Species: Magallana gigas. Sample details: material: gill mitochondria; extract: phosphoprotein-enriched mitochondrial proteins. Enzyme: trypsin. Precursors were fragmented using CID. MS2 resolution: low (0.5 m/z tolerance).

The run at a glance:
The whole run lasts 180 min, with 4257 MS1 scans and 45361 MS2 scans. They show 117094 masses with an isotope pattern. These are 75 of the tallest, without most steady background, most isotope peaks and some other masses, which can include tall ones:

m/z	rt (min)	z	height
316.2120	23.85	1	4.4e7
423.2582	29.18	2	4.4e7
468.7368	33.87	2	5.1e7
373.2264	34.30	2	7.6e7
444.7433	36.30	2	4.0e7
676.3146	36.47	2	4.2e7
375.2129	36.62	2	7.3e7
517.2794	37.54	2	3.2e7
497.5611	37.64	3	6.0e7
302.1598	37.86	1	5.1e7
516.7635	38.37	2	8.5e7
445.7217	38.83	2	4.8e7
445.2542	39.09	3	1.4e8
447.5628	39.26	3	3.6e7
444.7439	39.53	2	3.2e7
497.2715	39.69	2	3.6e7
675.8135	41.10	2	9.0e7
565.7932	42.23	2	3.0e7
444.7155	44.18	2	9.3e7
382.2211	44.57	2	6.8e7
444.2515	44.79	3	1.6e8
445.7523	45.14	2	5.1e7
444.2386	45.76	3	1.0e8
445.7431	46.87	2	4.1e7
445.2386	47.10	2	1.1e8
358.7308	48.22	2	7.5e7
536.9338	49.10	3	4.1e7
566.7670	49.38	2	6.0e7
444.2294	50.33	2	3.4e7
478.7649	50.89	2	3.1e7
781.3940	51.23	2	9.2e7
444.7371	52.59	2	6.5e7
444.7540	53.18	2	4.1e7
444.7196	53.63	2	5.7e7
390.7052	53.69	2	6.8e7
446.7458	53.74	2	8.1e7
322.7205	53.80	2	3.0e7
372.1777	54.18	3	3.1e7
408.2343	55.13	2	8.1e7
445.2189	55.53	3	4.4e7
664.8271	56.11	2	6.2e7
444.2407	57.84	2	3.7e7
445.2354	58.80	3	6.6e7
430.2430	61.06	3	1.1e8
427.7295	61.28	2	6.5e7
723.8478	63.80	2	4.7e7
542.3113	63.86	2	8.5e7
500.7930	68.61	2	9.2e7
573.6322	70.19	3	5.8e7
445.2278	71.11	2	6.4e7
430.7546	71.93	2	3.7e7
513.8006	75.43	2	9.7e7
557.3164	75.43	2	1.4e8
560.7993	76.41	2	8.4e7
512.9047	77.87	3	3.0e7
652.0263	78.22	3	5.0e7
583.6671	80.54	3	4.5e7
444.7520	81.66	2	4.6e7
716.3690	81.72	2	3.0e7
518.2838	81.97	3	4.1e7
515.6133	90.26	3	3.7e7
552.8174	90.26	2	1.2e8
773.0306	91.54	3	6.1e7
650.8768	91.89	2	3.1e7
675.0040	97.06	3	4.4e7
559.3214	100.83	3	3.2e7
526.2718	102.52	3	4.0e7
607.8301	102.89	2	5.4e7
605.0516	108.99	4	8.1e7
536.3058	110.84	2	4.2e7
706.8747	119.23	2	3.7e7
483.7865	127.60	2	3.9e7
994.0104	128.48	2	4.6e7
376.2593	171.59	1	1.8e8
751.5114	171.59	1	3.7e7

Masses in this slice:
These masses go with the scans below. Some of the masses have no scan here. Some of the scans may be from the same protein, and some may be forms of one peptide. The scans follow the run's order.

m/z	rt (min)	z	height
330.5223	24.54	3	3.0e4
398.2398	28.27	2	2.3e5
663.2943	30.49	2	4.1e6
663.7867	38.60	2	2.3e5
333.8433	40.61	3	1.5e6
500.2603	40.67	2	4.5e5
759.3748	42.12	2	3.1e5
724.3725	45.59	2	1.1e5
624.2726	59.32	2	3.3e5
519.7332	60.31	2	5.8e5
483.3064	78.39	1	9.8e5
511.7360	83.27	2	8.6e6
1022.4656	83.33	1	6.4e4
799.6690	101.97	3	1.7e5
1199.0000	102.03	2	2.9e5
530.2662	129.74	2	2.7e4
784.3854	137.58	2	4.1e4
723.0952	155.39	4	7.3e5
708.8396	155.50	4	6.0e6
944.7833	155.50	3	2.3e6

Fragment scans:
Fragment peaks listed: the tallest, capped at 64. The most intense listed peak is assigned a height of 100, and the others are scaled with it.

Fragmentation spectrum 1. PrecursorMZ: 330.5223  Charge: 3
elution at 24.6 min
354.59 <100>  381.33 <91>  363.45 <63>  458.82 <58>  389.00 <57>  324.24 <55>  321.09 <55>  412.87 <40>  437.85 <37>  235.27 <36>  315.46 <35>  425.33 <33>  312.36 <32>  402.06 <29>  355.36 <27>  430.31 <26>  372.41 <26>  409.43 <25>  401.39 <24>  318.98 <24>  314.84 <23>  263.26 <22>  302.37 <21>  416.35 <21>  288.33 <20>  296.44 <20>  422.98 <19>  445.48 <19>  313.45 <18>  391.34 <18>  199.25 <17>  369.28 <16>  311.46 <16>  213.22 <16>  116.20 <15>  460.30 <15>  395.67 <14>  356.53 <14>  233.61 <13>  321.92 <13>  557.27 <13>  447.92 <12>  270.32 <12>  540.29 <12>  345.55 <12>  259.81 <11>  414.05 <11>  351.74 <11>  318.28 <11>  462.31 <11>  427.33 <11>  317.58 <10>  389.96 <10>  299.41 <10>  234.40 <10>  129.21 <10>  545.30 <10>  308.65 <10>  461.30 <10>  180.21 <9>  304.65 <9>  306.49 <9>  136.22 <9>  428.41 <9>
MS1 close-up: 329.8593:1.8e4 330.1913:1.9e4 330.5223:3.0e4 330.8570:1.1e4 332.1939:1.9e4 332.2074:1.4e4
Top hit: none found

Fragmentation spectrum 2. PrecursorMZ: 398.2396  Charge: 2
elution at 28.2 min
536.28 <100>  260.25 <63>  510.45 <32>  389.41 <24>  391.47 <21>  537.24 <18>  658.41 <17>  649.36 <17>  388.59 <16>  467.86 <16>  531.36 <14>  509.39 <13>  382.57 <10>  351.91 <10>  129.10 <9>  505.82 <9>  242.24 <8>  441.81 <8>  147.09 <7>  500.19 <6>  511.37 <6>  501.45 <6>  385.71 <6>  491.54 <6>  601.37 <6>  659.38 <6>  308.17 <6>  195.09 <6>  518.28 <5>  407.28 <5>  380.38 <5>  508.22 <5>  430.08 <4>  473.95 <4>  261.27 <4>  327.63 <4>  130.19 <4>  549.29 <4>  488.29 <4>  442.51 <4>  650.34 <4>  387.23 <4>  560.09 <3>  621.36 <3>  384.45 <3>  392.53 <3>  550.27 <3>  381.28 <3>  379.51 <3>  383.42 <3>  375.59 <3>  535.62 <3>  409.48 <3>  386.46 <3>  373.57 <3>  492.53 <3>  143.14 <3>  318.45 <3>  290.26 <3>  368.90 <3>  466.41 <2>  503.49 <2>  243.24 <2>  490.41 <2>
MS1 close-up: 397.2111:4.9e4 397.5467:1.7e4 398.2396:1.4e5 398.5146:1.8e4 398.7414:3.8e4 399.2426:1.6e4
Top hit: HGLVEIK - high, 99%
Source protein: 40S ribosomal protein S24 (CGI_10001493, K1PUV4, Magallana gigas)
Matched peaks: [(129.10, "y1-H2O"), (147.09, "y1"), (195.09, "b2"), (242.24, "y2-H2O"), (260.25, "y2"), (308.17, "b3"), (389.41, "prec-H2O++"), (407.28, "b4"), (488.29, "y4"), (518.28, "b5-H2O"), (536.28, "b5"), (537.24, "b5 13C"), (601.37, "y5"), (649.36, "b6"), (650.34, "b6 13C"), (658.41, "y6"), (659.38, "y6 13C")]

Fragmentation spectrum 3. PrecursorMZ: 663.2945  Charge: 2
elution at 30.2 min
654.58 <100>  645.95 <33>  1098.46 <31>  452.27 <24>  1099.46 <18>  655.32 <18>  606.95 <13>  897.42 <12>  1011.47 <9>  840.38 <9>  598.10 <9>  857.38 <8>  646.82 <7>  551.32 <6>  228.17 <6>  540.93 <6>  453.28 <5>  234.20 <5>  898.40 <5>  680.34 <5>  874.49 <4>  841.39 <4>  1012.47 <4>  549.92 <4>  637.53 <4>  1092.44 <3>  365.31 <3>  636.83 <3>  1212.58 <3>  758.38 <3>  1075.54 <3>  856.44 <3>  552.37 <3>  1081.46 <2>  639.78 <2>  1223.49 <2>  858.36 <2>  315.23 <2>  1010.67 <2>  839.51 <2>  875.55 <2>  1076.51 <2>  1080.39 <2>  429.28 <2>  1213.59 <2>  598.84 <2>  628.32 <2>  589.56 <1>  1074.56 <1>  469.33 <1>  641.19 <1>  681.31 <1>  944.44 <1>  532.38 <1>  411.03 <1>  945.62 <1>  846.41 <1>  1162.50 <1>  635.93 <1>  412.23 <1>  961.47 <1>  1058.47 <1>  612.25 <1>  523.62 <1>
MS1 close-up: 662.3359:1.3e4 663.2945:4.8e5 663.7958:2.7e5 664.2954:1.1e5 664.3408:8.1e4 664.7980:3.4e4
Top hit: INSNGC[Carbamidomethyl]EVSMSK - high, 99%
Source protein: Complement component 1 Q subcomponent-binding protein, mitochondrial (CGI_10004885, K1PX73, Magallana gigas)
Matched peaks: [(228.17, "b2"), (234.20, "y2"), (315.23, "b3"), (365.31, "y3"), (452.27, "y4"), (453.28, "y4 13C"), (549.92, "y10++"), (551.32, "y5"), (552.37, "y5 13C"), (606.95, "y11++"), (654.58, "prec-H2O++"), (680.34, "y6"), (681.31, "y6 13C"), (758.38, "b7-NH3"), (840.38, "y7"), (841.39, "y7 13C"), (856.44, "b8-H2O"), (857.38, "b8-NH3"), (858.36, "b8-NH3 13C"), (874.49, "b8"), (875.55, "b8 13C"), (897.42, "y8"), (898.40, "y8 13C"), (961.47, "b9"), (1011.47, "y9"), (1012.47, "y9 13C"), (1075.54, "b10-NH3"), (1076.51, "b10-NH3 13C"), (1081.46, "y10-NH3"), (1092.44, "b10"), (1098.46, "y10"), (1099.46, "y10 13C"), (1212.58, "y11"), (1213.59, "y11 13C")]

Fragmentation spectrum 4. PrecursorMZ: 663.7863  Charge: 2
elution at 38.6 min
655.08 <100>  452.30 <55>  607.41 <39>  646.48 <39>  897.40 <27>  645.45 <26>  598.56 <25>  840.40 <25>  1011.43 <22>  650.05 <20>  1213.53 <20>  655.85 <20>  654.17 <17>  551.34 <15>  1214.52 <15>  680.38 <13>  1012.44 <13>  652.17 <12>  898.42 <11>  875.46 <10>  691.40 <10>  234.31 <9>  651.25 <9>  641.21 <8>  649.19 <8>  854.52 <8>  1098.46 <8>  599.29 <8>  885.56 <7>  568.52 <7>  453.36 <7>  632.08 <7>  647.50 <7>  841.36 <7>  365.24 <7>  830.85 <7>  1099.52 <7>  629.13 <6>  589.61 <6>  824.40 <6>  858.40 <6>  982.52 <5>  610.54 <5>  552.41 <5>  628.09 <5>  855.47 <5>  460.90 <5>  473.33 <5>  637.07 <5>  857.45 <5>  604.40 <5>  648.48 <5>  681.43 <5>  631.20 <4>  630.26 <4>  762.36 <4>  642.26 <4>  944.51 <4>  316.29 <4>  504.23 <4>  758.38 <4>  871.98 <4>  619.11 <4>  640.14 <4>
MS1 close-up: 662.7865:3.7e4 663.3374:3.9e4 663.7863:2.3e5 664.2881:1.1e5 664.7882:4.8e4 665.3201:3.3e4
Against scan 3, this peptide measures about 0.98 Da heavier. Recurring here: scan 3's y4, y5, y6, y7, y8, y9, y10 and y11++.
Top hit: IN[Deamidated]SNGC[Carbamidomethyl]EVSMSK - medium, 65%; else INSN[Deamidated]GC[Carbamidomethyl]EVSMSK - very low, 30%
Positional isomers that this scan does not fully resolve.
Source protein: Complement component 1 Q subcomponent-binding protein, mitochondrial (CGI_10004885, K1PX73, Magallana gigas)
Matched peaks, assuming the first: [(234.31, "y2"), (316.29, "b3"), (365.24, "y3"), (452.30, "y4"), (453.36, "y4 13C"), (551.34, "y5"), (552.41, "y5 13C"), (607.41, "y11++"), (655.08, "prec-H2O++"), (680.38, "y6"), (681.43, "y6 13C"), (758.38, "b7-H2O"), (840.40, "y7"), (841.36, "y7 13C"), (857.45, "b8-H2O"), (858.40, "b8-NH3"), (875.46, "b8"), (897.40, "y8"), (898.42, "y8 13C"), (944.51, "b9-H2O"), (1011.43, "y9"), (1012.44, "y9 13C"), (1098.46, "y10"), (1099.52, "y10 13C"), (1213.53, "y11"), (1214.52, "y11 13C")]

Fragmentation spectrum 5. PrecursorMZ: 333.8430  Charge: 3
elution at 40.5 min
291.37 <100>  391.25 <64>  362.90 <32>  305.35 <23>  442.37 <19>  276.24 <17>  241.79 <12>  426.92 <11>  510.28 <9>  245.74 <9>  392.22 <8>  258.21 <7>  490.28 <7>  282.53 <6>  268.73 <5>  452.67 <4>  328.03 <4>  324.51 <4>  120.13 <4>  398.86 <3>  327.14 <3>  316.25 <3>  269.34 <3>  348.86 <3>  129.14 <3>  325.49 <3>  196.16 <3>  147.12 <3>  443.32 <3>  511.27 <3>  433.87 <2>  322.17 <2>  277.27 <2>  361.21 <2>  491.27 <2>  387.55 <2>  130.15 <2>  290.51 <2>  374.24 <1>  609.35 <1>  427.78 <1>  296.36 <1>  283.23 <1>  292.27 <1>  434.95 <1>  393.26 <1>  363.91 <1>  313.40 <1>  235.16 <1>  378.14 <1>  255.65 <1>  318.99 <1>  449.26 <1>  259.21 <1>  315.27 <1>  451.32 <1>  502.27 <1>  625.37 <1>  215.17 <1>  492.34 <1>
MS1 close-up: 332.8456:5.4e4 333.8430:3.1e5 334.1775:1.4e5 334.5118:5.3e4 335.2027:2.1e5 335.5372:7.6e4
Top hit: FKSFVDEK - high, 99%
Source protein: Complement component 1 Q subcomponent-binding protein, mitochondrial (CGI_10004885, K1PX73, Magallana gigas)
Matched peaks: [(129.14, "y1-H2O"), (147.12, "y1"), (196.16, "y3++"), (245.74, "y4++"), (276.24, "y2 or b2"), (305.35, "b5++"), (362.90, "y6++ or b6++"), (391.25, "y3"), (392.22, "y3 13C"), (426.92, "y7++"), (490.28, "y4"), (491.27, "y4 13C"), (510.28, "b4"), (511.27, "b4 13C")]

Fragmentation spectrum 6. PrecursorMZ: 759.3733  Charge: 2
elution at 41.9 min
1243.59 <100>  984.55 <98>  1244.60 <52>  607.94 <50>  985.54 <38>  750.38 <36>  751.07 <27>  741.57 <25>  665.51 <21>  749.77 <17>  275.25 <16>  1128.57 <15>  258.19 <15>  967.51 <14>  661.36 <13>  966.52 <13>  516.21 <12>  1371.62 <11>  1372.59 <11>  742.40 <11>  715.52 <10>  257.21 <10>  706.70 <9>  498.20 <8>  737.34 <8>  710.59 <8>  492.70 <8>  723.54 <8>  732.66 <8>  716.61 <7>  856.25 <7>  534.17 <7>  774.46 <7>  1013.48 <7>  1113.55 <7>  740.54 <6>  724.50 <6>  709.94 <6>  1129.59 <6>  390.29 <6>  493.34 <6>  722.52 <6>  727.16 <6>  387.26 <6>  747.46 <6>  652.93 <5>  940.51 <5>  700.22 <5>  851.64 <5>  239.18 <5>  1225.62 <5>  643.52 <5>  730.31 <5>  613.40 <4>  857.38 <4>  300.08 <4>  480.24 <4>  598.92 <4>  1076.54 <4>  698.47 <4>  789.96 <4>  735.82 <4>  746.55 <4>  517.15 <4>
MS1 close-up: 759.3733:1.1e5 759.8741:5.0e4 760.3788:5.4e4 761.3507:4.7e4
Top hit: unassigned

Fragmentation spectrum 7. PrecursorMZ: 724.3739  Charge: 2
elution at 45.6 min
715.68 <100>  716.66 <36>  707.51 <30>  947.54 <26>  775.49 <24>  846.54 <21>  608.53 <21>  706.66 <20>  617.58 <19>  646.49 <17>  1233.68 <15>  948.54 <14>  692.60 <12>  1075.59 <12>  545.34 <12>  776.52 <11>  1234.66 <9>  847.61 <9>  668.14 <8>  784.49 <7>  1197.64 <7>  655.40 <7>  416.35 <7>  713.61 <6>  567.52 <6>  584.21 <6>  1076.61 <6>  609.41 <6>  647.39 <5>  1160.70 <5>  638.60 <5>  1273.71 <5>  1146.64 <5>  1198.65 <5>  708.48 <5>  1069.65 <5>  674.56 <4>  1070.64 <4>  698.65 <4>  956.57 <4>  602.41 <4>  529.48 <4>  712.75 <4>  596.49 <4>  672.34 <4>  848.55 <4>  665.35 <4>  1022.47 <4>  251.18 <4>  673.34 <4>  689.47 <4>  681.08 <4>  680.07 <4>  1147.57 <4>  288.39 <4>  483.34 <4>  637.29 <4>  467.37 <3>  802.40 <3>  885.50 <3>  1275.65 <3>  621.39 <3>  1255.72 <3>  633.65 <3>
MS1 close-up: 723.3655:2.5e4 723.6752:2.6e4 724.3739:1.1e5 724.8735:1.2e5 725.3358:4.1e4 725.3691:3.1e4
Top hit: TISAQTAETEQIR - high, 99%
Source protein: EIPR1-like beta-propeller domain-containing protein (A0A8W8LU11, Magallana gigas)
Matched peaks: [(288.39, "y2"), (416.35, "y3"), (483.34, "b5-H2O"), (545.34, "y4"), (602.41, "b6"), (608.53, "y11-H2O++"), (617.58, "y11++"), (646.49, "y5"), (647.39, "y5 13C"), (655.40, "b7-H2O"), (715.68, "prec-H2O++"), (775.49, "y6"), (776.52, "y6 13C"), (784.49, "b8-H2O"), (802.40, "b8"), (846.54, "y7"), (847.61, "y7 13C"), (885.50, "b9-H2O"), (947.54, "y8"), (948.54, "y8 13C"), (1075.59, "y9"), (1076.61, "y9 13C"), (1146.64, "y10"), (1147.57, "y10 13C"), (1160.70, "b11"), (1233.68, "y11"), (1234.66, "y11 13C"), (1255.72, "b12-H2O"), (1273.71, "b12")]

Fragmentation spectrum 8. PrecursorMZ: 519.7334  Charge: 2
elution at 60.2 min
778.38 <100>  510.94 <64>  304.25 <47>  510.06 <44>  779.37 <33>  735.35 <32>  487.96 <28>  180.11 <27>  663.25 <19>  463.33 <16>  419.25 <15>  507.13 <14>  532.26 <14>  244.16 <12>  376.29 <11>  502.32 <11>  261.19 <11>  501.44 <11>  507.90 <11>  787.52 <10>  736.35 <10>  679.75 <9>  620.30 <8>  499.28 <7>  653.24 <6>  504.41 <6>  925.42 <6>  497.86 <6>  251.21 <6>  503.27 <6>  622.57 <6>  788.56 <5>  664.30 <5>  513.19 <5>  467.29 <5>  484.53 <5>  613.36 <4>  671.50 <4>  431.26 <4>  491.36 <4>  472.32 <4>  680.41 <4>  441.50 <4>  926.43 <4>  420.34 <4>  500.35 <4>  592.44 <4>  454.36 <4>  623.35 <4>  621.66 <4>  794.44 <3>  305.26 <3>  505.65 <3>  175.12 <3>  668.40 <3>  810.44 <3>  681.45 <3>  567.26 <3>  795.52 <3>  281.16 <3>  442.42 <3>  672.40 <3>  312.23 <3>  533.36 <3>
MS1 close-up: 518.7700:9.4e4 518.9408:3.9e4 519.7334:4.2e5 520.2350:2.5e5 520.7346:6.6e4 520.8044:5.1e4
Top hit: LM[Oxidation]DMLDER - high, 99%
Source protein: Complement component 1 Q subcomponent-binding protein, mitochondrial (CGI_10004885, K1PX73, Magallana gigas)
Matched peaks: [(175.12, "y1"), (244.16, "b2-NH3"), (261.19, "b2"), (304.25, "y2"), (376.29, "b3"), (419.25, "y3"), (420.34, "y3 13C"), (463.33, "y7++"), (507.13, "b4"), (510.94, "prec-H2O++"), (532.26, "y4"), (533.36, "y4 13C"), (620.30, "b5"), (663.25, "y5"), (664.30, "y5 13C"), (735.35, "b6"), (736.35, "b6 13C"), (778.38, "y6"), (779.37, "y6 13C"), (925.42, "y7"), (926.43, "y7 13C")]

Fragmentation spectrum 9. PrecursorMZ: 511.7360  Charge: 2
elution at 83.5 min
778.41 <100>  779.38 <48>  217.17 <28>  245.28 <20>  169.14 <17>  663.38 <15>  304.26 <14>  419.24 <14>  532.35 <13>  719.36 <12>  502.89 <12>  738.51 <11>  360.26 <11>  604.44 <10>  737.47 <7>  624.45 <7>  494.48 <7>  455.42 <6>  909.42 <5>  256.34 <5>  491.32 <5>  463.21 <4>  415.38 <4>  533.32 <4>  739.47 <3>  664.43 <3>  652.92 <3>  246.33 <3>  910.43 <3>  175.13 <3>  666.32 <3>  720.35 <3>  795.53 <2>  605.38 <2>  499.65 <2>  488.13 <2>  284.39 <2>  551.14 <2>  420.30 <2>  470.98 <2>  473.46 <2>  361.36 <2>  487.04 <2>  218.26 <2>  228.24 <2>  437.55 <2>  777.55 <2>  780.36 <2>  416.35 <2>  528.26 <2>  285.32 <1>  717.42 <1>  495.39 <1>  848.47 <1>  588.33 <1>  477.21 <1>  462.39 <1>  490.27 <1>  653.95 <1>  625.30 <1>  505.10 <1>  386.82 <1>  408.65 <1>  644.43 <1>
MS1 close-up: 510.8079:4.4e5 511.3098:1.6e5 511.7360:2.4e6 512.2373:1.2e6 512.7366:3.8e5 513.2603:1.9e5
Relative to scan 8, this peptide measures about 15.99 Da lighter. Shared peaks include that scan's y1, y2, y3, y4, y5 and y6. Shifted by that mass: that scan's b2 to 245.28, b3 to 360.26, b4 to 491.32, b5 to 604.44, b6 to 719.36.
Top hit: LMDMLDER - high, 99%
Source protein: Complement component 1 Q subcomponent-binding protein, mitochondrial (CGI_10004885, K1PX73, Magallana gigas)
Matched peaks: [(175.13, "y1"), (217.17, "a2"), (245.28, "b2"), (304.26, "y2"), (360.26, "b3"), (361.36, "b3 13C"), (419.24, "y3"), (420.30, "y3 13C"), (455.42, "y7++"), (491.32, "b4"), (502.89, "prec-H2O++"), (532.35, "y4"), (533.32, "y4 13C"), (604.44, "b5"), (605.38, "b5 13C"), (663.38, "y5"), (664.43, "y5 13C"), (719.36, "b6"), (720.35, "b6 13C"), (778.41, "y6"), (779.38, "y6 13C"), (909.42, "y7"), (910.43, "y7 13C")]

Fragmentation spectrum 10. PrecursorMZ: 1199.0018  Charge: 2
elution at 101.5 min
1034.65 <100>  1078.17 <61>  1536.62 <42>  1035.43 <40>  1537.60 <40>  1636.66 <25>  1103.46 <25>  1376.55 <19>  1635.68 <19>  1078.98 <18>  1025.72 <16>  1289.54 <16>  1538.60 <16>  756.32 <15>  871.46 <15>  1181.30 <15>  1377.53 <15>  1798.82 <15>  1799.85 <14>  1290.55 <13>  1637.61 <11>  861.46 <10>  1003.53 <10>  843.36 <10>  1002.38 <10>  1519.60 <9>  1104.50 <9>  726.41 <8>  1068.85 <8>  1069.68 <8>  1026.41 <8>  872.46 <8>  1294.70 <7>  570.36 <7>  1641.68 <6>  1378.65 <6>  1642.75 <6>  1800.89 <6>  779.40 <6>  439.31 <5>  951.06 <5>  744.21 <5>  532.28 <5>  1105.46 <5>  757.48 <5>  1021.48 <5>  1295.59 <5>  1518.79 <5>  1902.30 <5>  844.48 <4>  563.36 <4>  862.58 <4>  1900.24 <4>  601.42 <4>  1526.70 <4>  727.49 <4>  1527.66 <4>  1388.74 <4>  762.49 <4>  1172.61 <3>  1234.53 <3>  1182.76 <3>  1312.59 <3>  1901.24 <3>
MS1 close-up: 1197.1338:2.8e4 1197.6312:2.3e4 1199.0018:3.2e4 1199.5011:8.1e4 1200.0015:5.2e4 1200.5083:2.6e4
Top hit: EISPATYVC[Carbamidomethyl]SGETMDGEMYEK - high, 99%
Source protein: Complement component 1 Q subcomponent-binding protein, mitochondrial (CGI_10004885, K1PX73, Magallana gigas)
Matched peaks: [(439.31, "y3"), (570.36, "y4"), (756.32, "y6"), (757.48, "y6 13C"), (762.49, "b7"), (843.36, "b8-H2O"), (861.46, "b8"), (862.58, "b8 13C"), (871.46, "y7"), (872.46, "y7 13C"), (1002.38, "y8"), (1003.53, "b9-H2O"), (1021.48, "b9"), (1034.65, "y18++"), (1078.17, "y19++"), (1103.46, "y9"), (1104.50, "y9 13C"), (1289.54, "y11"), (1290.55, "y11 13C"), (1294.70, "b12"), (1295.59, "b12 13C"), (1376.55, "y12"), (1377.53, "y12 13C"), (1519.60, "y13-NH3"), (1526.70, "b14"), (1527.66, "b14 13C"), (1536.62, "y13"), (1537.60, "y13 13C"), (1635.68, "y14"), (1641.68, "b15"), (1642.75, "b15 13C"), (1798.82, "y15"), (1799.85, "y15 13C")]

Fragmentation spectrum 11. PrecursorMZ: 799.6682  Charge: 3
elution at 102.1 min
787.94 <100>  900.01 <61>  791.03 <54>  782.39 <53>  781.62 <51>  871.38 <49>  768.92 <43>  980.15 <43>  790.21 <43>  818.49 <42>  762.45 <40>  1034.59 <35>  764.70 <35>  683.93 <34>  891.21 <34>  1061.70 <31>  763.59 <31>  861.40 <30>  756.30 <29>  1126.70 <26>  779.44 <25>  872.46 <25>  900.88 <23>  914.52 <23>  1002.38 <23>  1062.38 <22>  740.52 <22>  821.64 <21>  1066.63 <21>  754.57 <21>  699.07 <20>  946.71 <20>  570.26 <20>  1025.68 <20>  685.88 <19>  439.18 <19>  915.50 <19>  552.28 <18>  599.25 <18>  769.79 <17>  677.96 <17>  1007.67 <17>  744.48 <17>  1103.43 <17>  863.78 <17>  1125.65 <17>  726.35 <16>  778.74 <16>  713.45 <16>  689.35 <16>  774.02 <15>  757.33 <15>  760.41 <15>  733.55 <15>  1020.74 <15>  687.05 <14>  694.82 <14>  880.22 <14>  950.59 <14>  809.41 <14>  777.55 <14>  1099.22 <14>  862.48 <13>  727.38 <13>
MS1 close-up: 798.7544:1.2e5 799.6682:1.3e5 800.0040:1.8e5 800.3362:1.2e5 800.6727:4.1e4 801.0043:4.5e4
The same neutral mass as scan 10, at another charge. The peaks in common include that scan's b8, y3, y4, y6, y7, y8, y9 and y18++.
Top hit: EISPATYVC[Carbamidomethyl]SGETMDGEMYEK - high, 99%
Source protein: Complement component 1 Q subcomponent-binding protein, mitochondrial (CGI_10004885, K1PX73, Magallana gigas)
Matched peaks: [(439.18, "y3"), (552.28, "y4-H2O or y9++"), (570.26, "y4"), (599.25, "b6"), (756.30, "y6"), (757.33, "y6 13C"), (762.45, "b7"), (768.92, "y13++"), (818.49, "y14++"), (861.40, "b8"), (862.48, "b8 13C"), (871.38, "y7"), (872.46, "y7 13C"), (900.01, "y15++"), (914.52, "b17++"), (950.59, "y16++"), (980.15, "b18++"), (1002.38, "y8"), (1034.59, "y18++"), (1061.70, "b19++"), (1103.43, "y9")]

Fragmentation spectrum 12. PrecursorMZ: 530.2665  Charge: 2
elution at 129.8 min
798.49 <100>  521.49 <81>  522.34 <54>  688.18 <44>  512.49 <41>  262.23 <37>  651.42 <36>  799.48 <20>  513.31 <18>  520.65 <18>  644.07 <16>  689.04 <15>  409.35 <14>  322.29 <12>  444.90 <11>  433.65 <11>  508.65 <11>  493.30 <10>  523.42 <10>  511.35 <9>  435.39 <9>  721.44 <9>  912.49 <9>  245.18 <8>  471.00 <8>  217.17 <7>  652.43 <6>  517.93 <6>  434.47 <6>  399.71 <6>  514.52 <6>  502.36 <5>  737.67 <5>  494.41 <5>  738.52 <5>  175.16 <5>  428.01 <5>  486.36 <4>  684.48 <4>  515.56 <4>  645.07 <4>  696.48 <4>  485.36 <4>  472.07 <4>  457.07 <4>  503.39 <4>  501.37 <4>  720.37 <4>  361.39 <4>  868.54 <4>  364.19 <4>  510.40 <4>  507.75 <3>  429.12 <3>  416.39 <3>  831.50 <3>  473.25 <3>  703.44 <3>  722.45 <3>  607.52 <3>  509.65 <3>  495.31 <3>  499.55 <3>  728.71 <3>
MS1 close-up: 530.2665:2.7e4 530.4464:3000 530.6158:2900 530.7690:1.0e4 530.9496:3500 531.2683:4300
Top hit: FNFESLFR - high, 99%
Source protein: Vacuolar protein sorting-associated protein 52 homolog (CGI_10009841, K1QC55, Magallana gigas)
Matched peaks: [(175.16, "y1"), (245.18, "b2-NH3"), (262.23, "b2"), (322.29, "y2"), (409.35, "b3"), (435.39, "y3"), (521.49, "prec-H2O++"), (522.34, "y4"), (523.42, "y4 13C"), (651.42, "y5"), (652.43, "y5 13C"), (720.37, "b6-H2O"), (721.44, "b6-NH3"), (722.45, "b6-NH3 13C"), (798.49, "y6"), (799.48, "y6 13C"), (868.54, "b7-NH3"), (912.49, "y7")]

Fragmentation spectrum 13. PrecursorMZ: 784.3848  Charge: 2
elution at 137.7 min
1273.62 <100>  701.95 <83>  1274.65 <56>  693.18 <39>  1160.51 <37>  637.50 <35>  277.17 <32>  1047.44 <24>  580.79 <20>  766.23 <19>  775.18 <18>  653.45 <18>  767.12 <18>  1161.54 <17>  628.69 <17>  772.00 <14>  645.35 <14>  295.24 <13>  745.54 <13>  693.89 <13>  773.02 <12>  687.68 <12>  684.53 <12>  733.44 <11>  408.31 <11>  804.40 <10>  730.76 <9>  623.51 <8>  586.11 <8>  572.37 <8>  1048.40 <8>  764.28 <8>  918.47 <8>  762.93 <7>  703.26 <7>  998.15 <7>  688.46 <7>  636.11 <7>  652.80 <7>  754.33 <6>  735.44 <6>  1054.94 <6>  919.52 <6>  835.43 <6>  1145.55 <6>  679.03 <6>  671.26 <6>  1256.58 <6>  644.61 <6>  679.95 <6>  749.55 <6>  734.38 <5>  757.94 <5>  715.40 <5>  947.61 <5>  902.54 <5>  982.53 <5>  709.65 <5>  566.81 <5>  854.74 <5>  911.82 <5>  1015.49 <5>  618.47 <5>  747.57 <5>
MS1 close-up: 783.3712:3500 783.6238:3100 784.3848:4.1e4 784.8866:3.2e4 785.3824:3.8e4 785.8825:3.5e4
Top hit: KIDNDFANELIEF - high, 99%
Source protein: Complement component 1 Q subcomponent-binding protein, mitochondrial (CGI_10004885, K1PX73, Magallana gigas)
Matched peaks: [(277.17, "y2-H2O"), (295.24, "y2"), (408.31, "y3"), (580.79, "b10++"), (586.11, "b5"), (637.50, "b11++"), (701.95, "b12++"), (715.40, "b6-H2O"), (733.44, "b6"), (734.38, "b6 13C"), (764.28, "y6"), (775.18, "prec-H2O++"), (804.40, "b7"), (835.43, "y7"), (918.47, "b8"), (982.53, "y8"), (1047.44, "b9"), (1048.40, "b9 13C"), (1160.51, "b10"), (1161.54, "b10 13C"), (1256.58, "b11-NH3"), (1273.62, "b11"), (1274.65, "b11 13C")]

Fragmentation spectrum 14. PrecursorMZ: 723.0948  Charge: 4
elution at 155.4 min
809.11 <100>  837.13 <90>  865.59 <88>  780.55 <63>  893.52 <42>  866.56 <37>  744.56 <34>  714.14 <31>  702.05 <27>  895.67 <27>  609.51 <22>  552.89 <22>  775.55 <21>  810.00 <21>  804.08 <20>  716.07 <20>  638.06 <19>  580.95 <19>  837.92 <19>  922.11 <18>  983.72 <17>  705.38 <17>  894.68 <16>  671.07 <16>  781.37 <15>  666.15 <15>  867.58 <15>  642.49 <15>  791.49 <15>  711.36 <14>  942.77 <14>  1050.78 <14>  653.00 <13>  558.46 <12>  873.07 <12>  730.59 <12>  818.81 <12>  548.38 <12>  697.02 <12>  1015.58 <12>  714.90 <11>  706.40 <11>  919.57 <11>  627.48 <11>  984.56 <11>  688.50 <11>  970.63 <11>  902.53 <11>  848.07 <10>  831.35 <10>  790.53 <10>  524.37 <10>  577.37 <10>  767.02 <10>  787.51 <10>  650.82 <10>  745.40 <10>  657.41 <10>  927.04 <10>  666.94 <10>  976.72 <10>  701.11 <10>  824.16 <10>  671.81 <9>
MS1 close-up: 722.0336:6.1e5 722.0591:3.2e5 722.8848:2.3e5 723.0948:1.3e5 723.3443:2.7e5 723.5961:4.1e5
Top hit: KIDNDFANELIEFSTGYEH[Carbamidomethyl]GEYIK - very low, 15%; else KIDNDFANELIEFSTGYEHGE[Carbamidomethyl]YIK - very low, 10%; else KIDNDFANELIEFSTGYE[Carbamidomethyl]HGEYIK - very low, 5%
Positional isomers that this scan does not fully resolve.
Source protein: Complement component 1 Q subcomponent-binding protein, mitochondrial (CGI_10004885, K1PX73, Magallana gigas), if the peptide is right
Matched peaks, assuming the first: [(580.95, "b10++"), (702.05, "b12++"), (744.56, "y12++"), (775.55, "b13++"), (809.11, "y13++"), (865.59, "y14++"), (922.11, "y15++")]

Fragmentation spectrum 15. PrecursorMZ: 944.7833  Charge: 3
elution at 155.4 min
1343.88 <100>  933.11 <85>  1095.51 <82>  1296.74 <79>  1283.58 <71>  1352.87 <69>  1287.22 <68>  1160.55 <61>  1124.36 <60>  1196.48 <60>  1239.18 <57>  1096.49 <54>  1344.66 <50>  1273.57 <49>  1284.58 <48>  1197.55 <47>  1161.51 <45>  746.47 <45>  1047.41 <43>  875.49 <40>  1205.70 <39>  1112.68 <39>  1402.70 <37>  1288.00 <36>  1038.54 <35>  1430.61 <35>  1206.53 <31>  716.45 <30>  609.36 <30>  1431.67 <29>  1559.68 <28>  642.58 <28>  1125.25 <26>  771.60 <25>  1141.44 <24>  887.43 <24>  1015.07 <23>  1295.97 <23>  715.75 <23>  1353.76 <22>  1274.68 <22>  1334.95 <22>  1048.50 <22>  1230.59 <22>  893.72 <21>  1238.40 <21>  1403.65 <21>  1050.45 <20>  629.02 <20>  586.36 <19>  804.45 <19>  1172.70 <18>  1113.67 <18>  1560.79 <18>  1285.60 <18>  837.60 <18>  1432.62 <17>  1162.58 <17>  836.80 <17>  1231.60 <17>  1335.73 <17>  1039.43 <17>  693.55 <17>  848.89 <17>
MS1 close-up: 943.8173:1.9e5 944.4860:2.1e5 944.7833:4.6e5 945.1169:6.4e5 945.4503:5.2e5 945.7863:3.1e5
Compared with scan 13, the neutral mass is about 1264.57 Da heavier. Recurring here: that scan's b5, b7, b9, b10 and b11. Moved by the same mass: scan 13's y2 to 1559.68 (y13 here).
Top hit: KIDNDFANELIEFSTGYEHGEYIK - high, 99%
Source protein: Complement component 1 Q subcomponent-binding protein, mitochondrial (CGI_10004885, K1PX73, Magallana gigas)
Matched peaks: [(586.36, "b5"), (609.36, "y5"), (642.58, "y11++"), (715.75, "y12++"), (746.47, "y6"), (804.45, "b7"), (836.80, "y14++"), (875.49, "y7"), (893.72, "y15++"), (1015.07, "y17++"), (1038.54, "y8"), (1039.43, "y8 13C"), (1047.41, "b9"), (1048.50, "b9 13C"), (1050.45, "y18++"), (1095.51, "y9"), (1096.49, "y9 13C"), (1112.68, "b19++"), (1124.36, "y19++"), (1141.44, "b20++"), (1160.55, "b10"), (1161.51, "b10 13C"), (1172.70, "y20-H2O++"), (1196.48, "y10"), (1197.55, "y10 13C"), (1205.70, "b21++"), (1238.40, "y21++"), (1273.57, "b11"), (1274.68, "b11 13C"), (1283.58, "y11"), (1284.58, "y11 13C"), (1287.22, "b22++"), (1295.97, "y22++"), (1343.88, "b23++"), (1352.87, "y23++"), (1402.70, "b12"), (1403.65, "b12 13C"), (1430.61, "y12"), (1431.67, "y12 13C"), (1559.68, "y13"), (1560.79, "y13 13C")]

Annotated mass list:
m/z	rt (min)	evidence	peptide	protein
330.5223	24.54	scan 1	unassigned	-
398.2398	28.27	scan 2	HGLVEIK	40S ribosomal protein S24 (K1PUV4)
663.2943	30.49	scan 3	INSNGC[Carbamidomethyl]EVSMSK	Complement component 1 Q subcomponent-binding protein, mitochondrial (K1PX73)
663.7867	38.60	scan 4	IN[Deamidated]SNGC[Carbamidomethyl]EVSMSK (site uncertain)	Complement component 1 Q subcomponent-binding protein, mitochondrial (K1PX73)
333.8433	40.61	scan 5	FKSFVDEK	Complement component 1 Q subcomponent-binding protein, mitochondrial (K1PX73)
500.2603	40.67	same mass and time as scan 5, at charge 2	FKSFVDEK	Complement component 1 Q subcomponent-binding protein, mitochondrial (K1PX73)
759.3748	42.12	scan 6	unassigned	-
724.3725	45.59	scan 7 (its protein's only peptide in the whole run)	TISAQTAETEQIR	EIPR1-like beta-propeller domain-containing protein (A0A8W8LU11) (rests on one peptide)
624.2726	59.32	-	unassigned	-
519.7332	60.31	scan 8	LM[Oxidation]DMLDER	Complement component 1 Q subcomponent-binding protein, mitochondrial (K1PX73)
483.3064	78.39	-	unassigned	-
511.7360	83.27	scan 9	LMDMLDER	Complement component 1 Q subcomponent-binding protein, mitochondrial (K1PX73)
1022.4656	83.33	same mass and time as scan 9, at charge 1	LMDMLDER	Complement component 1 Q subcomponent-binding protein, mitochondrial (K1PX73)
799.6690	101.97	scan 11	EISPATYVC[Carbamidomethyl]SGETMDGEMYEK	Complement component 1 Q subcomponent-binding protein, mitochondrial (K1PX73)
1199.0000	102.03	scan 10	EISPATYVC[Carbamidomethyl]SGETMDGEMYEK	Complement component 1 Q subcomponent-binding protein, mitochondrial (K1PX73)
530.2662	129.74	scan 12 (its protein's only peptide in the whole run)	FNFESLFR	Vacuolar protein sorting-associated protein 52 homolog (K1QC55) (rests on one peptide)
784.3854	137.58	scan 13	KIDNDFANELIEF	Complement component 1 Q subcomponent-binding protein, mitochondrial (K1PX73)
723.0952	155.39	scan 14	KIDNDFANELIEFSTGYEH[Carbamidomethyl]GEYIK (only a guess)	Complement component 1 Q subcomponent-binding protein, mitochondrial (K1PX73), if the peptide is right
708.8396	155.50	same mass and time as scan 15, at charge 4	KIDNDFANELIEFSTGYEHGEYIK	Complement component 1 Q subcomponent-binding protein, mitochondrial (K1PX73)
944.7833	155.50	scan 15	KIDNDFANELIEFSTGYEHGEYIK	Complement component 1 Q subcomponent-binding protein, mitochondrial (K1PX73)

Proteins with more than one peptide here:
- Scans 3, 4, 5, 8, 9, 10, 11, 13 and 15: 6 peptides of Complement component 1 Q subcomponent-binding protein, mitochondrial (CGI_10004885, K1PX73, Magallana gigas). These scans cover residues 133-144, 230-282 and 287-294 of its 294 residues. Scan 14 may belong here too.